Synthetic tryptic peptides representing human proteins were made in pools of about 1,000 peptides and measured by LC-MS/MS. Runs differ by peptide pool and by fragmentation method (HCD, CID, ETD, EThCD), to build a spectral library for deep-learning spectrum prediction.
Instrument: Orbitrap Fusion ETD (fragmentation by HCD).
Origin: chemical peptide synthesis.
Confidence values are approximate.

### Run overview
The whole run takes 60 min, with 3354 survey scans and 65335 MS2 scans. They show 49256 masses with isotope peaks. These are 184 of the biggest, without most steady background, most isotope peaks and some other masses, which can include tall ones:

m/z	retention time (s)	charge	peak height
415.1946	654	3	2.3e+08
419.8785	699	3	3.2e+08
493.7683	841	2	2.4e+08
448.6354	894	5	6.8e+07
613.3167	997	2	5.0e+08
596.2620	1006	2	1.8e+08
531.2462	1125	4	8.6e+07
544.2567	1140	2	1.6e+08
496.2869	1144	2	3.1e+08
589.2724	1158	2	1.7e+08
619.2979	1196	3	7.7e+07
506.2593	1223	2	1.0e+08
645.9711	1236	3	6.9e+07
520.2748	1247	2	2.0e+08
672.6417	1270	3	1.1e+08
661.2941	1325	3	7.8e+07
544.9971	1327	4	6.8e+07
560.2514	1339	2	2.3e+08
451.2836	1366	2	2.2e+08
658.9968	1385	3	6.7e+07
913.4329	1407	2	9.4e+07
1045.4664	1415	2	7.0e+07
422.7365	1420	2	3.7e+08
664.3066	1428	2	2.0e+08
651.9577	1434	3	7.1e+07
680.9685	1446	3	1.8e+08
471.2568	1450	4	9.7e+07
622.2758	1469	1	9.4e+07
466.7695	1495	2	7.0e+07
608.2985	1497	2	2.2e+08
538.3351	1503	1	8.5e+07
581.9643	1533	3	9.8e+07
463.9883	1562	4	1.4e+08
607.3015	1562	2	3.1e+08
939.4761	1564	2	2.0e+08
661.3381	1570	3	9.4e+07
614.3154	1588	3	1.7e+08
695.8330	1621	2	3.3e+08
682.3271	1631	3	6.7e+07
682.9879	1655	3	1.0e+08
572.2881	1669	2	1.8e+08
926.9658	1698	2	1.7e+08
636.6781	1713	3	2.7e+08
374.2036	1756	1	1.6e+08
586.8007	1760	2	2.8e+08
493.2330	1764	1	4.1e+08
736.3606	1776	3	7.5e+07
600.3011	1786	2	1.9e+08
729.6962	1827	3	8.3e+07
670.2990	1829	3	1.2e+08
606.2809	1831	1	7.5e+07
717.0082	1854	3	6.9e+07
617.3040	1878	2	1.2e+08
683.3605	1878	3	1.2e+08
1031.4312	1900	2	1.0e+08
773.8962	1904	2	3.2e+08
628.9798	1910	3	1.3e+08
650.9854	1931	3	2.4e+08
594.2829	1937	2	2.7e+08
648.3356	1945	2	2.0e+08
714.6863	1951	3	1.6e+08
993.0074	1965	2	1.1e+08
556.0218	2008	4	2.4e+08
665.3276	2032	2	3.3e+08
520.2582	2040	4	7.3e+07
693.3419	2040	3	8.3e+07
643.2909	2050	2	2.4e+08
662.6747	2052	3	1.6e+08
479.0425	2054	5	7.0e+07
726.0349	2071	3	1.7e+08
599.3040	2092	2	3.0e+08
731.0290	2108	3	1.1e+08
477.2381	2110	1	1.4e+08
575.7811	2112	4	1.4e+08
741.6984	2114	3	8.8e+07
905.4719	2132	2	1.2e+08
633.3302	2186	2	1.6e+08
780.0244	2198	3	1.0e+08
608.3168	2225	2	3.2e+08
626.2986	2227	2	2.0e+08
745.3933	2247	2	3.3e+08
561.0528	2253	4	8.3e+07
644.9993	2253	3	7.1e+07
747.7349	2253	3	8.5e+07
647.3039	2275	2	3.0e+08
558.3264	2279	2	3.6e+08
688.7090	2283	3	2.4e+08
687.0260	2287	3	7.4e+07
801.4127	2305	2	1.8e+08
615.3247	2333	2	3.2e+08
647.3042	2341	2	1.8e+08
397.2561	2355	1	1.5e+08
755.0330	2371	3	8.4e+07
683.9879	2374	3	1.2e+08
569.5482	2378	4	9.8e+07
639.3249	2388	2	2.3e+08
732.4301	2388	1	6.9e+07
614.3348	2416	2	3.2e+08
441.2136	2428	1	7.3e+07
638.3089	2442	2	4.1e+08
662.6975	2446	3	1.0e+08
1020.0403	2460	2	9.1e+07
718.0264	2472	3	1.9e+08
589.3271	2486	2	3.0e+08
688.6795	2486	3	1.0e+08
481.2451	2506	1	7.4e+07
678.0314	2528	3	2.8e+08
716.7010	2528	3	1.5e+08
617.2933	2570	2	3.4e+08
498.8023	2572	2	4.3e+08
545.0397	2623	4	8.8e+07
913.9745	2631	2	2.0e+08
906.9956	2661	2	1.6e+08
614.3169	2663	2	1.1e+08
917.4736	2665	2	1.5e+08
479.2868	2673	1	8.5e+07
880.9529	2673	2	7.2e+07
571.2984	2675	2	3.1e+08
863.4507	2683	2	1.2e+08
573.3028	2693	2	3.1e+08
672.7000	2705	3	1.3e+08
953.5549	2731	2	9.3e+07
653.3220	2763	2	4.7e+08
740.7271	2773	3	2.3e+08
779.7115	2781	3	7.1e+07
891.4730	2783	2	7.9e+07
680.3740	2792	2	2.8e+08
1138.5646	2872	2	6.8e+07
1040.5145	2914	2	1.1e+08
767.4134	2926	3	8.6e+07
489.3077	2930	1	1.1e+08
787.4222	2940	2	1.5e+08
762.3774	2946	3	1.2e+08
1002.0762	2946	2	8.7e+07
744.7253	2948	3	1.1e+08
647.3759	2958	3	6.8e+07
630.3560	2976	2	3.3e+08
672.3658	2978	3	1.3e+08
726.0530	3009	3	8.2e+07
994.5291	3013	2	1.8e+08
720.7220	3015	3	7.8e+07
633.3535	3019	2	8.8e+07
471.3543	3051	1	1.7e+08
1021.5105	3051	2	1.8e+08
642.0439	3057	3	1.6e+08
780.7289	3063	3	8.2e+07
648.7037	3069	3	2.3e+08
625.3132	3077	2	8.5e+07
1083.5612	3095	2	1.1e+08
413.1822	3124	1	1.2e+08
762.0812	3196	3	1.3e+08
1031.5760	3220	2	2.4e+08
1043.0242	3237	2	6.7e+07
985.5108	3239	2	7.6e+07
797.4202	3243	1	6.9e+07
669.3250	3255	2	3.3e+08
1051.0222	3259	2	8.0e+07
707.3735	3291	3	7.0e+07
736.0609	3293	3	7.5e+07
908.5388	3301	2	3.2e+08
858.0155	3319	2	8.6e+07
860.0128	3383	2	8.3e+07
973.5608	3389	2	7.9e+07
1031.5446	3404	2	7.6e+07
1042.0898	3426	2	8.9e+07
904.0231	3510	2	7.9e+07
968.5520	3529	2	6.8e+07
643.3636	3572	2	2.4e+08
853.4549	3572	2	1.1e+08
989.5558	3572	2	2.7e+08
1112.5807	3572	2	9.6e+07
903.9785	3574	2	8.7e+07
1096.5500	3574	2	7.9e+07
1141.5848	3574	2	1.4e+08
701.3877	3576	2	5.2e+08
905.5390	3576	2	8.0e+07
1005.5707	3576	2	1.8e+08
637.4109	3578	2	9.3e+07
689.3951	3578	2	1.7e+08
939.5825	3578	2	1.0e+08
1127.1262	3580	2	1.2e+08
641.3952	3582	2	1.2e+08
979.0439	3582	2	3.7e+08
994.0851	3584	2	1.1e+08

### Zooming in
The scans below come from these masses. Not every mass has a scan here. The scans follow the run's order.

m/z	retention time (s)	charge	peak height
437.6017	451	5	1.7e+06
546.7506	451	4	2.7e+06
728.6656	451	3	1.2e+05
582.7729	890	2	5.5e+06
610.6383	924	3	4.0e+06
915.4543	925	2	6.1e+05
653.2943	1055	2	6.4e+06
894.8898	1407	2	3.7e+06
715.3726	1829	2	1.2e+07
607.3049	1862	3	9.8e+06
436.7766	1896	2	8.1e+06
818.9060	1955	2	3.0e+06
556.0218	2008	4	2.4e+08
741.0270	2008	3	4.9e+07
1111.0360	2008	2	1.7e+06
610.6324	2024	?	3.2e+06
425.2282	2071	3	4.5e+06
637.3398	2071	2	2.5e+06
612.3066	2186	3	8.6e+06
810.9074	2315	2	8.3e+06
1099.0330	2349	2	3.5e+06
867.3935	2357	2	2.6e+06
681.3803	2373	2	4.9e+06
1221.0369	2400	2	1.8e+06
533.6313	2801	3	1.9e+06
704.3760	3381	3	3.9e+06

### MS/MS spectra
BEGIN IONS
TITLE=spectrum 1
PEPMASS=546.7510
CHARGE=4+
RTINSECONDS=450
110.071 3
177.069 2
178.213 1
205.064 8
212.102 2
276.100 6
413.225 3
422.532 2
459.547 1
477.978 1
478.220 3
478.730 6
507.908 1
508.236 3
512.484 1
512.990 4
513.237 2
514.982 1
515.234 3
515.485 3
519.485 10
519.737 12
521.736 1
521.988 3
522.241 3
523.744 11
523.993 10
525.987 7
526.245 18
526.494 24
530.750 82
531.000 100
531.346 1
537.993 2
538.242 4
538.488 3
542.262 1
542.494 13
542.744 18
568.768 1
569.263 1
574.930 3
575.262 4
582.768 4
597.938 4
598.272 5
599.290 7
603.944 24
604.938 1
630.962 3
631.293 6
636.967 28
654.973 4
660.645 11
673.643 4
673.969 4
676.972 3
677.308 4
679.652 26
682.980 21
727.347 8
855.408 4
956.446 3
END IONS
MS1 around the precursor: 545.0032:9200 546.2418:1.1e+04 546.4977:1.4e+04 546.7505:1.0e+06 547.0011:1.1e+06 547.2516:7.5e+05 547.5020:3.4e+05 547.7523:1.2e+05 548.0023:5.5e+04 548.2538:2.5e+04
Peak annotations:
413.225,y(3) +HTR
542.262,y(4) +E
599.290,y(5) +G
727.347,y(6) +Q
855.408,y(7) +Q
956.446,y(8) +T
478.730,y(8)++
574.930,y(14)+++
603.944,y(15)+++ +S
477.978,y(16)++++ +V
660.645,y(17)+++ +A
679.652,y(18)+++ +G
205.064,b(2) +M(ox)G
276.100,b(3) +A
631.293,y(11)-NH3++
212.102,b(3)-CH4SO
177.069,a(2)
530.750,precursor-CH4SO++++
542.494,precursor-NH3++++
110.071,imm H
531.000,precursor-CH4SO++++ M+1
542.744,precursor-NH3++++ M+1
575.262,y(14)+++ M+1
Best match: M(ox)GAVSC(cam)RQGQHTQQGEHTR
Confidence: confident, 99%

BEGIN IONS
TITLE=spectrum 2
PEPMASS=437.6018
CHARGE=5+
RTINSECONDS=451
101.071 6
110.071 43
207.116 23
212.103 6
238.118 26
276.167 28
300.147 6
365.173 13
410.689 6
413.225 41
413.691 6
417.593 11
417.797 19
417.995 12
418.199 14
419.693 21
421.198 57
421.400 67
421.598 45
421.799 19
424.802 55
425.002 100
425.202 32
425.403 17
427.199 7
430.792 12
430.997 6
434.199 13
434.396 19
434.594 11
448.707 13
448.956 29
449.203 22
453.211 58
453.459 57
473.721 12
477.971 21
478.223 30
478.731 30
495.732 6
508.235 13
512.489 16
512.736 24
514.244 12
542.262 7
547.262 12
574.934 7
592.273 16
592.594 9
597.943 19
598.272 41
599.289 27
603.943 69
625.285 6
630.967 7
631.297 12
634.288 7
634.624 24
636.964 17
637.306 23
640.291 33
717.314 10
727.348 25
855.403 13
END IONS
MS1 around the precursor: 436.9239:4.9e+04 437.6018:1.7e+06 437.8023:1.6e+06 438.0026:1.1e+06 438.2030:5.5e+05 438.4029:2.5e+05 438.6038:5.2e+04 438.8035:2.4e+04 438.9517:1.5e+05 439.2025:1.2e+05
The same neutral mass as scan 1, in a different charge state and at about the same time. Recurring here: scan 1's y(3), y(4), y(5), y(6), y(7), y(8)++, y(14)+++ and y(15)+++.
Peak annotations:
276.167,y(2) +TR
413.225,y(3) +H
207.116,y(3)++
542.262,y(4) +E
599.289,y(5) +G
300.147,y(5)++
727.348,y(6) +Q
855.403,y(7) +Q
478.731,y(8)++ +T
547.262,y(9)++ +H
365.173,y(9)+++
574.934,y(14)+++
603.943,y(15)+++ +S
419.693,y(7)-NH3++
631.297,y(11)-NH3++
212.103,b(3)-CH4SO
424.802,precursor-CH4SO^5
434.199,precursor-NH3^5
101.071,imm Q
110.071,imm H
425.002,precursor-CH4SO^5 M+1
425.202,precursor-CH4SO^5 M+2
425.403,precursor-CH4SO^5 M+3
434.396,precursor-NH3^5 M+1
434.594,precursor-NH3^5 M+2
Best match: M(ox)GAVSC(cam)RQGQHTQQGEHTR
Confidence: confident, 99%

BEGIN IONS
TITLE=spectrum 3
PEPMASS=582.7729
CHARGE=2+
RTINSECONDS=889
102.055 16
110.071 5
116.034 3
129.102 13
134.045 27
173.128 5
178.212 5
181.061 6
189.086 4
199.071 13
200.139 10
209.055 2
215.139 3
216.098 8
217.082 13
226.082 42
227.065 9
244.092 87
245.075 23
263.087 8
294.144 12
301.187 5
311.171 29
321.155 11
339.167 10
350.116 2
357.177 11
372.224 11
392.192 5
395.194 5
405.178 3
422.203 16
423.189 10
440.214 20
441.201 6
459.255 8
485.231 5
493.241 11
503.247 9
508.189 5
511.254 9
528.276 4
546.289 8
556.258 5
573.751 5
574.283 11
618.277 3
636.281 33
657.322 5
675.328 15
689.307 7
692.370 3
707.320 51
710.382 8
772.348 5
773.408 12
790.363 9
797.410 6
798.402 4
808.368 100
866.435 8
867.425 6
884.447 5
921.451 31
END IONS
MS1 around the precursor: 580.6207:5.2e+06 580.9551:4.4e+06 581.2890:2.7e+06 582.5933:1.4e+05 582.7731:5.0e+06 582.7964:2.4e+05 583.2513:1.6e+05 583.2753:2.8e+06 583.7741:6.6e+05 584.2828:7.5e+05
Peak annotations:
134.045,y(1) +D
263.087,y(2) +E
350.116,y(3) +S
508.189,y(5) +AS
636.281,y(6) +K
707.320,y(7) +A
808.368,y(8) +T
921.451,y(9) +I
244.092,b(2) +EN
357.177,b(3) +I
116.034,y(1)-H2O
245.075,y(2)-H2O
618.277,y(6)-H2O
689.307,y(7)-H2O
790.363,y(8)-H2O
226.082,b(2)-H2O
227.065,b(2)-NH3
339.167,b(3)-H2O
440.214,b(4)-H2O
441.201,b(4)-NH3
511.254,b(5)-H2O
710.382,b(7)-H2O
797.410,b(8)-H2O
798.402,b(8)-NH3
884.447,b(9)-H2O
102.055,a(1)
216.098,a(2)
189.086,internal SE-CO
199.071,internal SE-H2O
200.139,internal AK
215.139,internal IT
217.082,internal SE
301.187,internal TAK
372.224,internal TAKA
Best match: ENITAKASSED
Confidence: confident, 99%

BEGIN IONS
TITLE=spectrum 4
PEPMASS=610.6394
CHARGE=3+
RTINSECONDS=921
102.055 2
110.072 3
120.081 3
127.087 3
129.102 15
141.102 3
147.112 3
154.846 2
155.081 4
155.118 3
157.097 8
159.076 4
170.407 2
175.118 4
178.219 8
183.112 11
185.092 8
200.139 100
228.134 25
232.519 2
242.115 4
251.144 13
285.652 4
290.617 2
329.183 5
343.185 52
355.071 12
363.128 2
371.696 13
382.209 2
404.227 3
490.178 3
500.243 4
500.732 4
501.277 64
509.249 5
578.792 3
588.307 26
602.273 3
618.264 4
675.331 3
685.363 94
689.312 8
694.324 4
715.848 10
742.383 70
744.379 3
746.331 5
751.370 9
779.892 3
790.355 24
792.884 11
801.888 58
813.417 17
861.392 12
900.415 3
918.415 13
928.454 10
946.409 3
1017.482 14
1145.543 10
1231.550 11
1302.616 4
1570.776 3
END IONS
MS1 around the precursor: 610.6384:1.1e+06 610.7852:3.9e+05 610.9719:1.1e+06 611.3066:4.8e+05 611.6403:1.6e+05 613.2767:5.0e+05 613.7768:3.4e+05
Peak annotations:
175.118,y(1) +R
404.227,y(3) +QT
501.277,y(4) +P
251.144,y(4)++
588.307,y(5) +S
685.363,y(6) +P
343.185,y(6)++
742.383,y(7) +G
371.696,y(7)++
813.417,y(8) +A
928.454,y(9) +D
1231.550,y(12) +SSE
1302.616,y(13) +A
715.848,y(14)++ +K
751.370,y(15)++ +A
801.888,y(16)++ +T
228.134,b(2) +NI
329.183,b(3) +T
1017.482,b(10)
509.249,b(10)++
1145.543,b(12) +AG
285.652,y(5)-H2O++
792.884,y(16)-H2O++
382.209,b(4)-H2O
500.243,b(10)-H2O++
500.732,b(10)-NH3++
200.139,a(2)
127.087,internal GP-CO
155.081,internal GP
157.097,internal PS-CO
159.076,internal AS
185.092,internal PS
242.115,internal GPS
102.055,imm E
Best match: NITAKASSEDAGPSPQTR
Confidence: confident, 99%

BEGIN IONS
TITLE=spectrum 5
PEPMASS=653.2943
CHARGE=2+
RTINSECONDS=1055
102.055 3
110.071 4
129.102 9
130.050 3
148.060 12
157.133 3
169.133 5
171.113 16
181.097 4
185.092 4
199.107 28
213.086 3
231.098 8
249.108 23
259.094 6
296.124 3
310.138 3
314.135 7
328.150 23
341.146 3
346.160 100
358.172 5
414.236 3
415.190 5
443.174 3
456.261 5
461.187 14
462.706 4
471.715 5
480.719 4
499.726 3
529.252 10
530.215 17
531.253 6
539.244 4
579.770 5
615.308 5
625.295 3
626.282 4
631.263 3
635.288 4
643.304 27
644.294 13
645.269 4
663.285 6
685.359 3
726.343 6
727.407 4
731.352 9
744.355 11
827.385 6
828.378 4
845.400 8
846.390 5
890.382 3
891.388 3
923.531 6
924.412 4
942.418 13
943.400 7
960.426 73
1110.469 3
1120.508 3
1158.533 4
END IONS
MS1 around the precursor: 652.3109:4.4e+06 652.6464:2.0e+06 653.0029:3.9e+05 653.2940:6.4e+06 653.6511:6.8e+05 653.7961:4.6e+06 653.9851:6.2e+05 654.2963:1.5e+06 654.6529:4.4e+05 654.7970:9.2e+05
Peak annotations:
148.060,y(1) +E
249.108,y(2) +T
346.160,y(3) +P
461.187,y(4) +D
663.285,y(6) +TT
891.388,y(8) +DI
358.172,b(3) +NDK
415.190,b(4) +G
530.215,b(5) +D
643.304,b(6) +I
744.355,b(7) +T
845.400,b(8) +T
960.426,b(9) +D
480.719,b(9)++
529.252,b(10)++ +P
1158.533,b(11) +T
579.770,b(11)++
130.050,y(1)-H2O
231.098,y(2)-H2O
328.150,y(3)-H2O
443.174,y(4)-H2O
645.269,y(6)-H2O
341.146,b(3)-NH3
625.295,b(6)-H2O
626.282,b(6)-NH3
726.343,b(7)-H2O
827.385,b(8)-H2O
828.378,b(8)-NH3
942.418,b(9)-H2O
943.400,b(9)-NH3
471.715,b(9)-H2O++
615.308,a(6)
644.294,precursor-H2O++
171.113,internal PT-CO
181.097,internal PT-H2O
185.092,internal DP-CO
199.107,internal PT
213.086,internal DP
296.124,internal TDP-H2O
314.135,internal TDP
414.236,internal KGDI
102.055,imm E
846.390,b(8) M+1
Best match: NDKGDITTDPTE
Confidence: confident, 99%

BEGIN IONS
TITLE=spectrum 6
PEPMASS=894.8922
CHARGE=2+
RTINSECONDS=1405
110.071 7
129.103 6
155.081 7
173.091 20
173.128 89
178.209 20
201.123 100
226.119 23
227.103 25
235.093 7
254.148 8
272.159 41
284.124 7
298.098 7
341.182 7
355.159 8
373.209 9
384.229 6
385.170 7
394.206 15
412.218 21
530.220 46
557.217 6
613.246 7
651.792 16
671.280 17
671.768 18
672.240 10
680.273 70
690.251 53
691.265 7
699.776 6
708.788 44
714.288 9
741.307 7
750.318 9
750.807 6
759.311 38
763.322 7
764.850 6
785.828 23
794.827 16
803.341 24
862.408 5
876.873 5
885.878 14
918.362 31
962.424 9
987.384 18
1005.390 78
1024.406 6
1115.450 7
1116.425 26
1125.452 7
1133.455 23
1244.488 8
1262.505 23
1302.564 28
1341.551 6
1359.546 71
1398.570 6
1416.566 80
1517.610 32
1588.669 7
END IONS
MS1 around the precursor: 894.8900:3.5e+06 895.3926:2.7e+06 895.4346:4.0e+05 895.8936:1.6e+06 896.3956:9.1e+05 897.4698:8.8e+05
Peak annotations:
235.093,y(2) +SE
530.220,y(5) +HTG
690.251,y(6) +C(cam)
803.341,y(7) +I
918.362,y(8) +D
1005.390,y(9) +S
1133.455,y(10) +Q
1262.505,y(11) +E
1359.546,y(12) +P
680.273,y(12)++
1416.566,y(13) +G
708.788,y(13)++
1517.610,y(14) +T
759.311,y(14)++
1588.669,y(15) +A
794.827,y(15)++
201.123,b(2) +SL
272.159,b(3) +A
373.209,b(4) +T
672.240,y(6)-H2O
987.384,y(9)-H2O
1115.450,y(10)-H2O
1116.425,y(10)-NH3
1244.488,y(11)-H2O
1341.551,y(12)-H2O
671.280,y(12)-H2O++
671.768,y(12)-NH3++
1398.570,y(13)-H2O
699.776,y(13)-H2O++
750.807,y(14)-NH3++
785.828,y(15)-H2O++
254.148,b(3)-H2O
412.218,b(5)-H2O
173.128,a(2)
885.878,precursor-H2O++
155.081,internal GP
173.091,internal AT
227.103,internal PE
284.124,internal GPE
298.098,internal C(cam)H
355.159,internal PEQ
385.170,internal TGPE
557.217,internal PEQSD
110.071,imm H
691.265,y(6) M+1
Best match: SLATGPEQSDIC(cam)HTGSE
Confidence: confident, 99%

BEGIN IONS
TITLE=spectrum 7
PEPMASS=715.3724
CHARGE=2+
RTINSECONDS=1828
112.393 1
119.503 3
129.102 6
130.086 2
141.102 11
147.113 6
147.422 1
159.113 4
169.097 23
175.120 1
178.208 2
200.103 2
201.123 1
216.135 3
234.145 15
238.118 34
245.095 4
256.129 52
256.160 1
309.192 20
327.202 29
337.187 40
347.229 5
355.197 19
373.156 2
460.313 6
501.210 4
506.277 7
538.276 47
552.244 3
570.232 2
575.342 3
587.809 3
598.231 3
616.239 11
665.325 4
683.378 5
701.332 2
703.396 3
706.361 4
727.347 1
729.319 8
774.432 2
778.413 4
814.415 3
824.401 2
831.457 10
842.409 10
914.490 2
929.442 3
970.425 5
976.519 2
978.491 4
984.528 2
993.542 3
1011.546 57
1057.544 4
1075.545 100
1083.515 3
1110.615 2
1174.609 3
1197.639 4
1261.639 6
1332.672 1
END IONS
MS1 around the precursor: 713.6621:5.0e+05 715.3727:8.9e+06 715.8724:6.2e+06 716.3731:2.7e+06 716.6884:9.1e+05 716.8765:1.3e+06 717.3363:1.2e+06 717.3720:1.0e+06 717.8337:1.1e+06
Peak annotations:
147.113,y(1) +K
234.145,y(2) +S
347.229,y(3) +I
460.313,y(4) +L
575.342,y(5) +D
703.396,y(6) +Q
774.432,y(7) +A
831.457,y(8) +G
978.491,y(9) +M(ox)
1075.545,y(10) +P
538.276,y(10)++
1174.609,y(11) +V
587.809,y(11)++
1261.639,y(12) +S
1332.672,y(13) +A
169.097,b(2) +PA
256.129,b(3) +S
355.197,b(4) +V
727.347,b(8)
970.425,b(10) +QD
1083.515,b(11) +L
129.102,y(1)-H2O
130.086,y(1)-NH3
216.135,y(2)-H2O
914.490,y(9)-CH4SO
1011.546,y(10)-CH4SO
506.277,y(10)-CH4SO++
1110.615,y(11)-CH4SO
1197.639,y(12)-CH4SO
238.118,b(3)-H2O
337.187,b(4)-H2O
141.102,a(2)
327.202,a(4)
683.378,precursor-CH4SO++
706.361,precursor-H2O++
200.103,internal AQ
201.123,internal IS
245.095,internal PM(ox)
373.156,internal PM(ox)GA
501.210,internal PM(ox)GAQ
616.239,internal PM(ox)GAQD
Best match: PASVPM(ox)GAQDLISK
Confidence: confident, 99%

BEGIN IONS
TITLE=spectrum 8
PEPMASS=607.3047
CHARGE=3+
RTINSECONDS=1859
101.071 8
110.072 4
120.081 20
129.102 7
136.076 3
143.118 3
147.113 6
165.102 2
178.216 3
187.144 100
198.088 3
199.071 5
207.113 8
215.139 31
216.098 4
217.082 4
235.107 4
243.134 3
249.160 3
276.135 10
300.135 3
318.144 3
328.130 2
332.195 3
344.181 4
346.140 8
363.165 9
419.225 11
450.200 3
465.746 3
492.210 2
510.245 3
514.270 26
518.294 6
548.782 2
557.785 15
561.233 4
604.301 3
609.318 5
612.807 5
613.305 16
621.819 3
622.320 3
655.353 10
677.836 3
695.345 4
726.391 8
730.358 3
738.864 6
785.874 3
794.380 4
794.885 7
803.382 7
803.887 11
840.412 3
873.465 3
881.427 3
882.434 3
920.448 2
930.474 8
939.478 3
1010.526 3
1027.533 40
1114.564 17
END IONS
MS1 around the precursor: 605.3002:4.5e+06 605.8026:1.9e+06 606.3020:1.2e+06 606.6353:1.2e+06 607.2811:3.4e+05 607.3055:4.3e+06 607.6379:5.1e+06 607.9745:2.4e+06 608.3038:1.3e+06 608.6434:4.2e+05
Peak annotations:
147.113,y(1) +K
332.195,y(3) +GQ
419.225,y(4) +S
518.294,y(5) +V
655.353,y(6) +H
726.391,y(7) +A
873.465,y(8) +F
930.474,y(9) +G
465.746,y(9)++
1027.533,y(10) +P
514.270,y(10)++
1114.564,y(11) +S
557.785,y(11)++
621.819,y(12)++ +Q
695.345,y(13)++ +F
738.864,y(14)++ +S
803.382,y(15)++ +E
215.139,b(2) +TL
344.181,b(3) +E
129.102,y(1)-H2O
548.782,y(11)-H2O++
612.807,y(12)-H2O++
613.305,y(12)-NH3++
730.358,y(14)-NH3++
794.380,y(15)-H2O++
187.144,a(2)
198.088,internal QS-H2O
199.071,internal ES-H2O
207.113,internal SF-CO
216.098,internal QS
217.082,internal ES
235.107,internal SF
243.134,internal LE
276.135,internal FQ
363.165,internal SFQ
450.200,internal SFQS
492.210,internal ESFQ
510.245,internal PGFAH
609.318,internal PGFAHV
101.071,imm Q
110.072,imm H
120.081,imm F
622.320,y(12)++ M+1
803.887,y(15)++ M+1
Best match: TLESFQSPGFAHVSGQK
Confidence: confident, 99%

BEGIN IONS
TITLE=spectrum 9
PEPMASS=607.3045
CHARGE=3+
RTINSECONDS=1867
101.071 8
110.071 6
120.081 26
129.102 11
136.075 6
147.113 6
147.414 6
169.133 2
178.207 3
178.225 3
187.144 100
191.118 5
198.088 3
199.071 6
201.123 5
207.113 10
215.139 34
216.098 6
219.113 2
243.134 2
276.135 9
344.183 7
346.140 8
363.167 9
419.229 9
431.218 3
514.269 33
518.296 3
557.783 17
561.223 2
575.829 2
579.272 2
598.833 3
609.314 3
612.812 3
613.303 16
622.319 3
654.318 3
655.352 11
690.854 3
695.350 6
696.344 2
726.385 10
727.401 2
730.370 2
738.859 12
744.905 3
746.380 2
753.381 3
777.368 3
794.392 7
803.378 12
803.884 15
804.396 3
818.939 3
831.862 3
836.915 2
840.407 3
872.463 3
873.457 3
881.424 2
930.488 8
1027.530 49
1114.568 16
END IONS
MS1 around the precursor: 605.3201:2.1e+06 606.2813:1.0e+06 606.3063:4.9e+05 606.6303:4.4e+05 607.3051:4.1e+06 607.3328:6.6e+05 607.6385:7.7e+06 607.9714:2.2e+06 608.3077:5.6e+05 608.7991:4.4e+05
The same precursor as scan 8 and at about the same time. The peaks in common include scan 8's y(9), y(10), y(10)++, y(11), y(11)++, y(13)++, y(14)++ and y(15)++.
Peak annotations:
147.113,y(1) +K
419.229,y(4) +SGQ
518.296,y(5) +V
655.352,y(6) +H
726.385,y(7) +A
873.457,y(8) +F
930.488,y(9) +G
1027.530,y(10) +P
514.269,y(10)++
1114.568,y(11) +S
557.783,y(11)++
695.350,y(13)++ +FQ
738.859,y(14)++ +S
803.378,y(15)++ +E
215.139,b(2) +TL
344.183,b(3) +E
431.218,b(4) +S
129.102,y(1)-H2O
612.812,y(12)-H2O++
613.303,y(12)-NH3++
730.370,y(14)-NH3++
794.392,y(15)-H2O++
187.144,a(2)
191.118,internal FA-CO
198.088,internal QS-H2O
216.098,internal QS
219.113,internal FA
243.134,internal LE
276.135,internal FQ
363.167,internal SFQ
609.314,internal PGFAHV
101.071,imm Q
110.071,imm H
120.081,imm F
803.884,y(15)++ M+1
804.396,y(15)++ M+2
Best match: TLESFQSPGFAHVSGQK
Confidence: confident, 99%

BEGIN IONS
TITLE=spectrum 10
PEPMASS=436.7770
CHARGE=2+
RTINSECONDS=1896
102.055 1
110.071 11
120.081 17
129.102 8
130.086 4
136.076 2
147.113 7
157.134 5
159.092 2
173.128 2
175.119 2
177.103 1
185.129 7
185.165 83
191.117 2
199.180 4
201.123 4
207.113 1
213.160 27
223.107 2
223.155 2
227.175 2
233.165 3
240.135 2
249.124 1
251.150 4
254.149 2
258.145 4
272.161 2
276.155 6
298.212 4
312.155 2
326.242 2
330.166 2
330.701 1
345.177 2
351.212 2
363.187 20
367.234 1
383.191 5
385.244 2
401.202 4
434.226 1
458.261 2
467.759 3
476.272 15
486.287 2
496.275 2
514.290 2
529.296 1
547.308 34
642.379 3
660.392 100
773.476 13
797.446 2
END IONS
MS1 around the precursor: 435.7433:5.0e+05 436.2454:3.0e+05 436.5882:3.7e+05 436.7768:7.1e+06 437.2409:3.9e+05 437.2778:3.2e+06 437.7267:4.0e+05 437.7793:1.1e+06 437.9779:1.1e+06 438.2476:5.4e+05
Peak annotations:
147.113,y(1) +K
276.155,y(2) +E
363.187,y(3) +S
476.272,y(4) +L
547.308,y(5) +A
660.392,y(6) +I
330.701,y(6)++
773.476,y(7) +I
213.160,b(2) +VI
326.242,b(3) +I
129.102,y(1)-H2O
130.086,y(1)-NH3
258.145,y(2)-H2O
345.177,y(3)-H2O
458.261,y(4)-H2O
529.296,y(5)-H2O
642.379,y(6)-H2O
185.165,a(2)
157.134,internal IA-CO
173.128,internal LS-CO
185.129,internal IA
199.180,internal II-CO
201.123,internal LS
227.175,internal II
254.149,internal ALS-H2O
272.161,internal ALS
298.212,internal IIA
312.155,internal LSE-H2O
330.166,internal LSE
385.244,internal IALS
401.202,internal ALSE
102.055,imm E
Best match: VIIALSEK
Confidence: confident, 99%

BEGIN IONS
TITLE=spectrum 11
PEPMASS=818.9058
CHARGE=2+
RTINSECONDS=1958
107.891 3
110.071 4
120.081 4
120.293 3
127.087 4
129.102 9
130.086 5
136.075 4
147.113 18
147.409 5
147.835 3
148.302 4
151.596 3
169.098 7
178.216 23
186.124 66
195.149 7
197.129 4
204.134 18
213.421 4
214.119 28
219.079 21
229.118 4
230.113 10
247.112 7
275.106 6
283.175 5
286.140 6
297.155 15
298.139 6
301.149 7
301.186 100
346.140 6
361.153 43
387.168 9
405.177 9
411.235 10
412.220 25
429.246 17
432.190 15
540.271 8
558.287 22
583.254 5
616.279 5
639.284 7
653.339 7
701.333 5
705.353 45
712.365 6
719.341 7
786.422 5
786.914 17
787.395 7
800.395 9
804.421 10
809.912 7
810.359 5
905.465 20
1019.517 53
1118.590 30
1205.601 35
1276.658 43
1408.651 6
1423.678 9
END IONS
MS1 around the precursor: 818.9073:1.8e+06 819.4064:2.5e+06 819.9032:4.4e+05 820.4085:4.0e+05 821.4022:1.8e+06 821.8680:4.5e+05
Peak annotations:
147.113,y(1) +K
204.134,y(2) +G
301.186,y(3) +P
429.246,y(4) +Q
558.287,y(5) +E
705.353,y(6) +F
804.421,y(7) +V
905.465,y(8) +T
1019.517,y(9) +N
1118.590,y(10) +V
1205.601,y(11) +S
1276.658,y(12) +A
1423.678,y(13) +M(ox)
214.119,b(2) +NV
361.153,b(3) +M(ox)
432.190,b(4) +A
129.102,y(1)-H2O
130.086,y(1)-NH3
283.175,y(3)-H2O
411.235,y(4)-H2O
412.220,y(4)-NH3
540.271,y(5)-H2O
786.422,y(7)-H2O
787.395,y(7)-NH3
297.155,b(3)-CH4SO
186.124,a(2)
786.914,precursor-CH4SO++
219.079,internal M(ox)A
247.112,internal VM(ox)
301.149,internal SVN
387.168,internal FEQ-H2O
405.177,internal FEQ
120.081,imm F
Best match: NVM(ox)ASVNTVFEQPGK
Confidence: confident, 99%

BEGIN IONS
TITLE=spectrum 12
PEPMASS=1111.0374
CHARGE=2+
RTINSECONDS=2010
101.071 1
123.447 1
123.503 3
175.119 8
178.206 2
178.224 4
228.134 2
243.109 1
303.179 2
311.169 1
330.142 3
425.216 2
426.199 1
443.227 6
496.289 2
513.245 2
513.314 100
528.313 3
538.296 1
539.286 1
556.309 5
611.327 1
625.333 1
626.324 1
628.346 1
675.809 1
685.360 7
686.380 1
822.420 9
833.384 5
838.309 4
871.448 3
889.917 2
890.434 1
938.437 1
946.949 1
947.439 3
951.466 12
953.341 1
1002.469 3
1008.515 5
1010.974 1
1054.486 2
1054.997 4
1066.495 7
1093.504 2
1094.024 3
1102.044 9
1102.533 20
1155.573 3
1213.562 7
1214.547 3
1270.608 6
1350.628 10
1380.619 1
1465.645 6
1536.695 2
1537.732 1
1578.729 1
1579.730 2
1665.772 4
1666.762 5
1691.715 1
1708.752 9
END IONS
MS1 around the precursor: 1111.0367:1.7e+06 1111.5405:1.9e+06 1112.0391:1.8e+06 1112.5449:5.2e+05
Peak annotations:
175.119,y(1) +R
303.179,y(2) +Q
513.314,y(4) +PL
628.346,y(5) +D
685.360,y(6) +G
822.420,y(7) +H
951.466,y(8) +E
1066.495,y(9) +D
1213.562,y(10) +F
1350.628,y(11) +H
675.809,y(11)++
1465.645,y(12) +D
1578.729,y(13) +L
1665.772,y(14) +S
833.384,y(14)++
889.917,y(15)++ +L
946.949,y(16)++ +N
1010.974,y(17)++ +Q
1054.486,y(18)++ +S
443.227,b(4)
556.309,b(5) +L
871.448,b(8) +SLD
1008.515,b(9) +H
1155.573,b(10) +F
1270.608,b(11) +D
1536.695,b(13) +EH
1708.752,b(15) +GD
496.289,y(4)-NH3
611.327,y(5)-NH3
938.437,y(16)-NH3++
1002.469,y(17)-NH3++
311.169,b(3)-H2O
425.216,b(4)-H2O
426.199,b(4)-NH3
538.296,b(5)-H2O
539.286,b(5)-NH3
625.333,b(6)-H2O
626.324,b(6)-NH3
1691.715,b(15)-NH3
528.313,a(5)
1102.044,precursor-H2O++
1102.533,precursor-NH3++
228.134,internal NL
243.109,internal QN
330.142,internal SQN
513.245,internal LDHF
101.071,imm Q
1214.547,y(10) M+1
1579.730,y(13) M+1
1666.762,y(14) M+1
Best match: LSQNLSLDHFDEHGDPLQR
Confidence: confident, 99%

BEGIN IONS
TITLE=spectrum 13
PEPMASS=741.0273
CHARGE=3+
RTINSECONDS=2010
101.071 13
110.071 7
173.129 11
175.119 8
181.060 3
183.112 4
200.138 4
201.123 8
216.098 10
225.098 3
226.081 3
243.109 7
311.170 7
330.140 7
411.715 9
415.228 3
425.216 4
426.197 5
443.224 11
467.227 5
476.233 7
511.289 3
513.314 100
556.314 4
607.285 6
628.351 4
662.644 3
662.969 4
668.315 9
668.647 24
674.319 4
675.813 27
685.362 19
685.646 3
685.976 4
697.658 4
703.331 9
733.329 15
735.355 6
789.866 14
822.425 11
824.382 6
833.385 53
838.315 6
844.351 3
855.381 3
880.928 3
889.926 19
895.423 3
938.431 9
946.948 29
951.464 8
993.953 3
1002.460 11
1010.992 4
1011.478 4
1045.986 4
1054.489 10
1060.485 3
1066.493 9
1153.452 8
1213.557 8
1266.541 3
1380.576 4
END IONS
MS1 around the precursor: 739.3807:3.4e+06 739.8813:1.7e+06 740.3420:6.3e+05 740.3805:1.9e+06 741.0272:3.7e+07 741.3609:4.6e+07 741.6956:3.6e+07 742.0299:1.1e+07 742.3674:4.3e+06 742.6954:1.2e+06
Same neutral mass as scan 12, at another charge and at about the same time. Shared peaks include that scan's y(8), y(9), y(10), y(11)++, y(14)++, y(15)++, y(16)++ and y(18)++.
Peak annotations:
175.119,y(1) +R
513.314,y(4) +PLQ
685.362,y(6) +GD
822.425,y(7) +H
411.715,y(7)++
951.464,y(8) +E
476.233,y(8)++
1066.493,y(9) +D
1213.557,y(10) +F
607.285,y(10)++
675.813,y(11)++ +H
733.329,y(12)++ +D
789.866,y(13)++ +L
833.385,y(14)++ +S
889.926,y(15)++ +L
946.948,y(16)++ +N
674.319,y(17)+++ +Q
1054.489,y(18)++ +S
703.331,y(18)+++
201.123,b(2) +LS
443.224,b(4) +QN
556.314,b(5) +L
467.227,y(8)-H2O++
824.382,y(14)-H2O++
880.928,y(15)-H2O++
938.431,y(16)-NH3++
1002.460,y(17)-NH3++
1045.986,y(18)-NH3++
183.112,b(2)-H2O
311.170,b(3)-H2O
425.216,b(4)-H2O
426.197,b(4)-NH3
173.129,a(2)
415.228,a(4)
735.355,precursor-NH3+++
216.098,internal SQ
243.109,internal QN
330.140,internal SQN
101.071,imm Q
110.071,imm H
Best match: LSQNLSLDHFDEHGDPLQR
Confidence: confident, 99%

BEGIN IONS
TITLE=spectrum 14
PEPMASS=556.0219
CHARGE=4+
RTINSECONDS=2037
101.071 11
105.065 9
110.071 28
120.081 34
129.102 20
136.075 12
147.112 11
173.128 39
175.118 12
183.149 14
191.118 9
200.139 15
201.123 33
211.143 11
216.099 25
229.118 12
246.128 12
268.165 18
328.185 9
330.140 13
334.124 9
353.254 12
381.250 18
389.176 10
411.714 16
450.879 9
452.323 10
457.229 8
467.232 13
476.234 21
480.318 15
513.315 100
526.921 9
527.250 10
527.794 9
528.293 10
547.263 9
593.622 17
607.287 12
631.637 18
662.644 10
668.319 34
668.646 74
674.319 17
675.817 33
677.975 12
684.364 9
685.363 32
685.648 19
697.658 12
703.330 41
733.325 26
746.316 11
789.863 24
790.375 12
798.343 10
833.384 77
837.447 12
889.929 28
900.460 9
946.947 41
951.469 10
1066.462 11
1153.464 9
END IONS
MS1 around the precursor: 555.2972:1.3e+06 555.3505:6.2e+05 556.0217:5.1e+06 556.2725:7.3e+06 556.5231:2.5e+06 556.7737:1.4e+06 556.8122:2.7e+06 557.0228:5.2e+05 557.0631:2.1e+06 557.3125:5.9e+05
The same neutral mass as scan 13, at another charge and at about the same time. Shared peaks include scan 13's y(11)++, y(12)++, y(13)++, y(14)++, y(15)++, y(16)++, y(17)+++ and y(18)+++.
Peak annotations:
175.118,y(1) +R
513.315,y(4) +PLQ
685.363,y(6) +GD
411.714,y(7)++ +H
951.469,y(8) +E
476.234,y(8)++
607.287,y(10)++ +FD
675.817,y(11)++ +H
450.879,y(11)+++
733.325,y(12)++ +D
789.863,y(13)++ +L
526.921,y(13)+++
833.384,y(14)++ +S
889.929,y(15)++ +L
593.622,y(15)+++
946.947,y(16)++ +N
631.637,y(16)+++
674.319,y(17)+++ +Q
703.330,y(18)+++ +S
201.123,b(2) +LS
467.232,y(8)-H2O++
173.128,a(2)
183.149,internal PL-CO
211.143,internal PL
216.099,internal SQ
229.118,internal LD
330.140,internal SQN
101.071,imm Q
110.071,imm H
120.081,imm F
527.250,y(13)+++ M+1
790.375,y(13)++ M+1
Best match: LSQNLSLDHFDEHGDPLQR
Confidence: confident, 99%

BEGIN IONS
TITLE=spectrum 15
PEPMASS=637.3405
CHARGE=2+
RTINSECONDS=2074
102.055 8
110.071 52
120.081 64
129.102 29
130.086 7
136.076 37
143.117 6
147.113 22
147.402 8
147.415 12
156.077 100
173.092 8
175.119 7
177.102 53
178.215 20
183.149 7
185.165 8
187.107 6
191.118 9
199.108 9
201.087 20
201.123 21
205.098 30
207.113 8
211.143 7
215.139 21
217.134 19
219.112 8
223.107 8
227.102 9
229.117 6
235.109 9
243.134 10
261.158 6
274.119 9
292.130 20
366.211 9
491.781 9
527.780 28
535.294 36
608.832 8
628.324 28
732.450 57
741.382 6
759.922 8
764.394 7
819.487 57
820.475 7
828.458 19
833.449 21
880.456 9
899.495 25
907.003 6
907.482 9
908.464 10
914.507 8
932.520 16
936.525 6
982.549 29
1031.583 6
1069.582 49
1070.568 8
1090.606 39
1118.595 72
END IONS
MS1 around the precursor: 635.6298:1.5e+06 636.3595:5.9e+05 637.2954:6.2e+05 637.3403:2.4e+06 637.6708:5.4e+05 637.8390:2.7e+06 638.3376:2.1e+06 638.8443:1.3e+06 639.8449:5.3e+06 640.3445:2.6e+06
Peak annotations:
156.077,y(1) +H
366.211,y(3) +PL
732.450,y(6) +PRL
819.487,y(7) +S
982.549,y(8) +Y
491.781,y(8)++
1069.582,y(9) +S
535.294,y(9)++
608.832,y(10)++ +F
205.098,b(2) +GF
292.130,b(3) +S
908.464,b(8)
1118.595,b(10) +PL
274.119,b(3)-H2O
177.102,a(2)
1090.606,a(10)
183.149,internal LP-CO
207.113,internal FS-CO
211.143,internal LP
235.109,internal FS
110.071,imm H
120.081,imm F
136.076,imm Y
1070.568,y(9) M+1
Best match: GFSYSPRLPLH
Confidence: confident, 99%

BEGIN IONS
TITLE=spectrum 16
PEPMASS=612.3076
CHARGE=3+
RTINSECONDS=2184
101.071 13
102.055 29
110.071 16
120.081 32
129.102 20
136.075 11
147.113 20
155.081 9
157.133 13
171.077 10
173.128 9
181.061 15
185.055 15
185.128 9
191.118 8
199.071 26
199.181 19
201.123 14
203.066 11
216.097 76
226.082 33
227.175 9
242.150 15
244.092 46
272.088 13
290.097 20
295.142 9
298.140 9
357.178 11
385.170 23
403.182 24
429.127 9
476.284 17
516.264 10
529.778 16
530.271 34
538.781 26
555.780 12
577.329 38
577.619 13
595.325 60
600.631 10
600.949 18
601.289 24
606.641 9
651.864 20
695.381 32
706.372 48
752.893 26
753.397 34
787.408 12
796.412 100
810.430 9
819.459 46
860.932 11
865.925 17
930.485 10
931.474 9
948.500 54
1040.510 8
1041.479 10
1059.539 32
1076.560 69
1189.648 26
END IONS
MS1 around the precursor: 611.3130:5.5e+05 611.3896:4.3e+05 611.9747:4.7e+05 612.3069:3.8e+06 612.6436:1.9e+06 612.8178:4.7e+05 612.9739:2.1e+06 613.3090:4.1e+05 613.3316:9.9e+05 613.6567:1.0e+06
Peak annotations:
147.113,y(1) +K
476.284,y(4) +SNK
577.329,y(5) +T
706.372,y(6) +E
819.459,y(7) +L
948.500,y(8) +E
1076.560,y(9) +Q
538.781,y(9)++
1189.648,y(10) +I
595.325,y(10)++
651.864,y(11)++ +L
695.381,y(12)++ +S
752.893,y(13)++ +D
796.412,y(14)++ +S
860.932,y(15)++ +E
244.092,b(2) +NE
129.102,y(1)-H2O
930.485,y(8)-H2O
931.474,y(8)-NH3
1059.539,y(9)-NH3
529.778,y(9)-H2O++
530.271,y(9)-NH3++
787.408,y(14)-H2O++
226.082,b(2)-H2O
429.127,b(4)-NH3
216.097,a(2)
173.128,internal SL-CO
185.055,internal SD-H2O
199.181,internal LI-CO
201.123,internal SL
203.066,internal SD
227.175,internal LI
242.150,internal IQ
272.088,internal SDS-H2O
290.097,internal SDS
403.182,internal SDSL
101.071,imm Q
102.055,imm E
753.397,y(13)++ M+1
Best match: NESDSLIQELETSNKK
Confidence: confident, 99%

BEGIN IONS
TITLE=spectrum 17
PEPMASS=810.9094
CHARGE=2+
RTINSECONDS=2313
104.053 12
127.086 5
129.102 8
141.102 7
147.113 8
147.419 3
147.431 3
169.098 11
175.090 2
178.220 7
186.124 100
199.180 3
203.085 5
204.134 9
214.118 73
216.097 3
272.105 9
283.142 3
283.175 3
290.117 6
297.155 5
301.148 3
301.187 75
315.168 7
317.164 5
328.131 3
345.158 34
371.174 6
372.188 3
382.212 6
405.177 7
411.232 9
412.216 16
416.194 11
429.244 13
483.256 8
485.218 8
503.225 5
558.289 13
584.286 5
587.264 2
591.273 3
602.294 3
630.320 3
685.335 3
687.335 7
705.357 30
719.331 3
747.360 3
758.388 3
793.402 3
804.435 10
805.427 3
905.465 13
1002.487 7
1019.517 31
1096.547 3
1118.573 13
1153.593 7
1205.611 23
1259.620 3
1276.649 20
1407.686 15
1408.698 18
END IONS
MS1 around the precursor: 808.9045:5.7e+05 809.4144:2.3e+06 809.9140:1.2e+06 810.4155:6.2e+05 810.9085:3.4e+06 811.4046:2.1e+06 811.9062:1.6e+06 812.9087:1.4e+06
Relative to scan 11, this peptide measures about 15.99 Da lighter. Recurring here: scan 11's y(4), y(5), y(6), y(8), y(9), y(10), y(11) and y(12). Shifted by that mass: scan 11's b(3) to 345.158, b(4) to 416.194, y(13) to 1407.686.
Peak annotations:
147.113,y(1) +K
204.134,y(2) +G
301.187,y(3) +P
429.244,y(4) +Q
558.289,y(5) +E
705.357,y(6) +F
905.465,y(8) +TV
1019.517,y(9) +N
1118.573,y(10) +V
1205.611,y(11) +S
1276.649,y(12) +A
1407.686,y(13) +M
214.118,b(2) +NV
345.158,b(3) +M
416.194,b(4) +A
503.225,b(5) +S
602.294,b(6) +V
129.102,y(1)-H2O
283.175,y(3)-H2O
411.232,y(4)-H2O
412.216,y(4)-NH3
687.335,y(6)-H2O
1002.487,y(9)-NH3
1259.620,y(12)-NH3
630.320,y(12)-NH3++
328.131,b(3)-NH3
485.218,b(5)-H2O
584.286,b(6)-H2O
186.124,a(2)
317.164,a(3)
175.090,internal MA-CO
203.085,internal MA
216.097,internal NT
272.105,internal MAS-H2O
283.142,internal QPG
290.117,internal MAS
297.155,internal VNT-H2O
301.148,internal SVN
315.168,internal VNT
372.188,internal ASVN
405.177,internal FEQ
104.053,imm M
1408.698,y(13) M+1
Best match: NVMASVNTVFEQPGK
Confidence: confident, 99%

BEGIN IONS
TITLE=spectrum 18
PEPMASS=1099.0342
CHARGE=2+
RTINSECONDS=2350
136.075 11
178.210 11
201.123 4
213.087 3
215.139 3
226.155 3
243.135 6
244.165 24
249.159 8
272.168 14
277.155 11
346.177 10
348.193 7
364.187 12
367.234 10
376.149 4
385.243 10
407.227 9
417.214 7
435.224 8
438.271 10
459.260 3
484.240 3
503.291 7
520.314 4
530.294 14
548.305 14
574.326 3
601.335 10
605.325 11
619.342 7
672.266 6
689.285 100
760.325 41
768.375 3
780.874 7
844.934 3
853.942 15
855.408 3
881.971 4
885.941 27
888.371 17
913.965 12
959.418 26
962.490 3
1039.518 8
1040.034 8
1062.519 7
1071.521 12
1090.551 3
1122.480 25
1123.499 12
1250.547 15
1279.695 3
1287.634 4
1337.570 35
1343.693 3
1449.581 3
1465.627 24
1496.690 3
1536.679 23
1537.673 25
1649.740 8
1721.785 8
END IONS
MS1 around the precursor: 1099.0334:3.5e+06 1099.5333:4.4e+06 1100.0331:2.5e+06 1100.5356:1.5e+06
Peak annotations:
272.168,y(2) +PR
689.285,y(5) +PC(cam)C(cam)
760.325,y(6) +A
888.371,y(7) +Q
959.418,y(8) +A
1122.480,y(9) +Y
1250.547,y(10) +Q
1337.570,y(11) +S
1465.627,y(12) +Q
1536.679,y(13) +A
1649.740,y(14) +L
277.155,b(2) +YL
364.187,b(3) +S
548.305,b(5) +LA
672.266,y(5)-NH3
346.177,b(3)-H2O
459.260,b(4)-H2O
530.294,b(5)-H2O
249.159,a(2)
520.314,a(5)
201.123,internal LS
385.243,internal LSLA
136.075,imm Y
1123.499,y(9) M+1
1537.673,y(13) M+1
Best match: YLSLALAQSQYAQAPC(cam)C(cam)PR
Confidence: confident, 98%

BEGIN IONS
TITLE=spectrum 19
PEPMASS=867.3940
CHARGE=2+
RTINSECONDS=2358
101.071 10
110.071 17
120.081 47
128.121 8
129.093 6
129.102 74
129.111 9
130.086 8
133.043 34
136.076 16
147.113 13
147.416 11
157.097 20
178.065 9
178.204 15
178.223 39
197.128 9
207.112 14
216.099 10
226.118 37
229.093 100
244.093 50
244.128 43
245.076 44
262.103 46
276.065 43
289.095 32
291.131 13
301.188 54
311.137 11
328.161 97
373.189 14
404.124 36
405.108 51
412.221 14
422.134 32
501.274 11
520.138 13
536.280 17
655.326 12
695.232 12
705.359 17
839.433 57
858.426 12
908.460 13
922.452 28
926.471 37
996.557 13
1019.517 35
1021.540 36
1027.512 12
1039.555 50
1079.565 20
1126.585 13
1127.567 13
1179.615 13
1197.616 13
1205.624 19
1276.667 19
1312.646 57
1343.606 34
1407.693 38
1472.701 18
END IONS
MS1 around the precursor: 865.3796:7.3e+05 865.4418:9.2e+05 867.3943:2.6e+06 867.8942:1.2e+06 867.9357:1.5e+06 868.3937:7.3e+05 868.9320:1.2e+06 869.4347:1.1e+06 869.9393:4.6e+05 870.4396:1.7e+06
Peak annotations:
262.103,y(2) +QD
422.134,y(3) +C(cam)
695.232,y(6) +SAD
1343.606,y(12)
157.097,b(2) +GV
244.128,b(3) +S
839.433,b(8)
926.471,b(9) +S
1039.555,b(10) +I
1126.585,b(11) +S
1197.616,b(12) +A
1312.646,b(13) +D
1472.701,b(14) +C(cam)
244.093,y(2)-H2O
245.076,y(2)-NH3
404.124,y(3)-H2O
405.108,y(3)-NH3
520.138,y(4)-NH3
226.118,b(3)-H2O
373.189,b(4)-H2O
908.460,b(9)-H2O
1021.540,b(10)-H2O
1179.615,b(12)-H2O
129.102,a(2)
276.065,internal DC(cam)
289.095,internal C(cam)Q
536.280,internal PTHLS
101.071,imm Q
110.071,imm H
120.081,imm F
133.043,imm C(cam)
Best match: GVSFPTHLSISADC(cam)QD
Confidence: confident, 99%

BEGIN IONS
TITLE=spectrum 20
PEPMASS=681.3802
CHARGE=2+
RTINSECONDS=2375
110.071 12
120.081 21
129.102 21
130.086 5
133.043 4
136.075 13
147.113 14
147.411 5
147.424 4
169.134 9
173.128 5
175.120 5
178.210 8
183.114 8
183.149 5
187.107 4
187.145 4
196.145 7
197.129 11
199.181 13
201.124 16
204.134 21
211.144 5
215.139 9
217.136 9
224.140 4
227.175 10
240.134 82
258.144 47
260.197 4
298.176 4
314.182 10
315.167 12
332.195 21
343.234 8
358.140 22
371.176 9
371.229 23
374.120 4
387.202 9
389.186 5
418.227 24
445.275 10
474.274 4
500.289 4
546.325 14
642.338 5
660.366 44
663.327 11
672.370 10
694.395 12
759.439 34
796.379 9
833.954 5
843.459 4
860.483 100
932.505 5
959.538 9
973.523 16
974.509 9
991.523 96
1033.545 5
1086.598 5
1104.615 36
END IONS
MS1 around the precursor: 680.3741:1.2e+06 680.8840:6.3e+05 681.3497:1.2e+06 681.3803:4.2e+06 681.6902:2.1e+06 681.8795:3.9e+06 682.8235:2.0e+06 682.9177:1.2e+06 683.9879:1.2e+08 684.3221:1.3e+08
Peak annotations:
147.113,y(1) +K
204.134,y(2) +G
332.195,y(3) +Q
445.275,y(4) +L
546.325,y(5) +T
660.366,y(6) +N
759.439,y(7) +V
860.483,y(8) +T
991.523,y(9) +M
1104.615,y(10) +L
258.144,b(3) +GSI
371.229,b(4) +L
129.102,y(1)-H2O
130.086,y(1)-NH3
187.107,y(2)-NH3
314.182,y(3)-H2O
315.167,y(3)-NH3
843.459,y(8)-NH3
973.523,y(9)-H2O
974.509,y(9)-NH3
1086.598,y(10)-H2O
240.134,b(3)-H2O
343.234,a(4)
672.370,precursor-H2O++
173.128,internal SI-CO
183.114,internal SI-H2O
187.145,internal TL-CO
197.129,internal TL-H2O
199.181,internal IL-CO
201.124,internal SI
215.139,internal TL
227.175,internal IL
Best match: GSILMTVNTLQGK
Confidence: confident, 99%

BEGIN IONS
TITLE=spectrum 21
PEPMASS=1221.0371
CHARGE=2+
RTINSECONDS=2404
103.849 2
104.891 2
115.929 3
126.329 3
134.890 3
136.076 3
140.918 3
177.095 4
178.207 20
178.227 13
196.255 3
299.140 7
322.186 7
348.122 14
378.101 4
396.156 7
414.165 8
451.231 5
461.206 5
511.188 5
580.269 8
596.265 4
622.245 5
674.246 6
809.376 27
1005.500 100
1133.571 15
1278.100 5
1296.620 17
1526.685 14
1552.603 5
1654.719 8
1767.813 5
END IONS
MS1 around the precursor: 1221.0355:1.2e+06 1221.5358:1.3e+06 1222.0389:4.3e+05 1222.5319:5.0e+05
Peak annotations:
322.186,y(2) +FR
451.231,y(3) +E
580.269,y(4) +E
809.376,y(6) +TQ
1005.500,y(8) +PV
1133.571,y(9) +Q
1296.620,y(10) +Y
1526.685,y(12) +DD
1654.719,y(13) +Q
1767.813,y(14) +I
414.165,b(3) +YYS
674.246,b(5) +ME
396.156,b(3)-H2O
299.140,a(2)
348.122,internal SME
461.206,internal SMEI
511.188,internal YSME
136.076,imm Y
Best match: YYSMEIQDDYQPVTQEEFR
Confidence: confident, 99%

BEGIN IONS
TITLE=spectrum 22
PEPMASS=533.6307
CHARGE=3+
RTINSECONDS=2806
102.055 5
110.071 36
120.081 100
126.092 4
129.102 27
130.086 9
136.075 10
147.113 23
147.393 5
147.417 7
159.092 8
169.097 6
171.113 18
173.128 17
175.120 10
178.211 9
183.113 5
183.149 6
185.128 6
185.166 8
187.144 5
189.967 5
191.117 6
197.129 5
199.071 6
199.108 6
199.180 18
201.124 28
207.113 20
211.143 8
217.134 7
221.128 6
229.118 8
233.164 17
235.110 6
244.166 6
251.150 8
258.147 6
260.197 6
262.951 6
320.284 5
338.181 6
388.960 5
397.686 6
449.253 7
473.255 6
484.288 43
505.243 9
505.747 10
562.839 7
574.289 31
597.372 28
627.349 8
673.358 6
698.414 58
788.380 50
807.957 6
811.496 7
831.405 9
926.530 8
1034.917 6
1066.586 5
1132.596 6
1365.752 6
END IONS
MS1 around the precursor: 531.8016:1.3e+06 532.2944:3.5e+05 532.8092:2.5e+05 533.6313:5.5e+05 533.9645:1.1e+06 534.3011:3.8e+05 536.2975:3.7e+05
Peak annotations:
147.113,y(1) +K
260.197,y(2) +I
484.288,y(4) +SH
597.372,y(5) +I
698.414,y(6) +T
811.496,y(7) +L
926.530,y(8) +D
627.349,y(11)++ +LDV
199.108,b(2) +PT
574.289,b(5) +FLD
673.358,b(6) +V
788.380,b(7) +D
129.102,y(1)-H2O
130.086,y(1)-NH3
171.113,a(2)
173.128,internal IS-CO
183.113,internal IS-H2O
201.124,internal IS
229.118,internal LD
251.150,internal HI
338.181,internal ISH
110.071,imm H
120.081,imm F
Best match: PTFLDVDLTISHIK
Confidence: confident, 99%

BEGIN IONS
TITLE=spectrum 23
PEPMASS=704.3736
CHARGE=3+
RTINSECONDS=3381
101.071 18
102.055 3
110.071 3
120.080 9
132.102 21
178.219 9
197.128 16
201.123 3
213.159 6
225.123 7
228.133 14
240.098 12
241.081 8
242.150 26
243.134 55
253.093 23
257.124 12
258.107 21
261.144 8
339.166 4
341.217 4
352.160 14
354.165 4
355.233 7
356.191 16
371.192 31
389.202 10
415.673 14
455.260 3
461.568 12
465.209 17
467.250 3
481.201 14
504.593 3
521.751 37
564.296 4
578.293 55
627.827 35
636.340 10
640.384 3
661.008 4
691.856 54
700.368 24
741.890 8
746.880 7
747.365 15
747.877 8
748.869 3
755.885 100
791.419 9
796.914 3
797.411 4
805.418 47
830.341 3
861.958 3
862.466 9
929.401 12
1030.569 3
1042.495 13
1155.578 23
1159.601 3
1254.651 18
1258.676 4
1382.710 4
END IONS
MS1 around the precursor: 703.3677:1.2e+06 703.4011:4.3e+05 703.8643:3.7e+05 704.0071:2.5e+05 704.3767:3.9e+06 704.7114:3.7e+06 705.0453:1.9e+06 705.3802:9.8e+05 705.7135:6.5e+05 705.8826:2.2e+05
Peak annotations:
132.102,y(1) +L
261.144,y(2) +E
389.202,y(3) +Q
253.093,b(2) +DH
352.160,b(3) +V
481.201,b(4) +E
830.341,b(7) +PDH
415.673,b(7)++
465.209,b(8)++ +V
1042.495,b(9) +L
521.751,b(9)++
1155.578,b(10) +I
578.293,b(10)++
1254.651,b(11) +V
627.827,b(11)++
1382.710,b(12) +Q
691.856,b(12)++
755.885,b(13)++ +Q
805.418,b(14)++ +V
861.958,b(15)++ +L
243.134,y(2)-H2O
371.192,y(3)-H2O
746.880,b(13)-H2O++
747.365,b(13)-NH3++
796.914,b(14)-NH3++
213.159,internal VL
228.133,internal VQ
240.098,internal QE-H2O
242.150,internal LQ
257.124,internal QQ
258.107,internal QE
341.217,internal IVQ
356.191,internal VQQ
455.260,internal VQQV
101.071,imm Q
102.055,imm E
110.071,imm H
747.877,b(13)-NH3++ M+1
797.411,b(14)-NH3++ M+1
Best match: DHVEPDHVLIVQQVLQEL
Confidence: confident, 99%

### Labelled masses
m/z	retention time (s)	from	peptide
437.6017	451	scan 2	M(ox)GAVSC(cam)RQGQHTQQGEHTR
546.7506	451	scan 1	M(ox)GAVSC(cam)RQGQHTQQGEHTR
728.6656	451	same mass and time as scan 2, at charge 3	M(ox)GAVSC(cam)RQGQHTQQGEHTR
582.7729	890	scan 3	ENITAKASSED
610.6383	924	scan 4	NITAKASSEDAGPSPQTR
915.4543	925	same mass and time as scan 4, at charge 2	NITAKASSEDAGPSPQTR
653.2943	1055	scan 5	NDKGDITTDPTE
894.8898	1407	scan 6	SLATGPEQSDIC(cam)HTGSE
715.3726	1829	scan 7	PASVPM(ox)GAQDLISK
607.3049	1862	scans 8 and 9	TLESFQSPGFAHVSGQK
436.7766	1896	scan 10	VIIALSEK
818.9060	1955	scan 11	NVM(ox)ASVNTVFEQPGK
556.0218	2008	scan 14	LSQNLSLDHFDEHGDPLQR
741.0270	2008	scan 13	LSQNLSLDHFDEHGDPLQR
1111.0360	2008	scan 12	LSQNLSLDHFDEHGDPLQR
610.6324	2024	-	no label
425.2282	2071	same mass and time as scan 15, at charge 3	GFSYSPRLPLH
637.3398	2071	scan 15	GFSYSPRLPLH
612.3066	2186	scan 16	NESDSLIQELETSNKK
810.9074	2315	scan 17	NVMASVNTVFEQPGK
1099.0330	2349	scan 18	YLSLALAQSQYAQAPC(cam)C(cam)PR
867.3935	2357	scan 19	GVSFPTHLSISADC(cam)QD
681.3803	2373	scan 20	GSILMTVNTLQGK
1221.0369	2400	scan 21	YYSMEIQDDYQPVTQEEFR
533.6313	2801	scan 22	PTFLDVDLTISHIK
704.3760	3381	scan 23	DHVEPDHVLIVQQVLQEL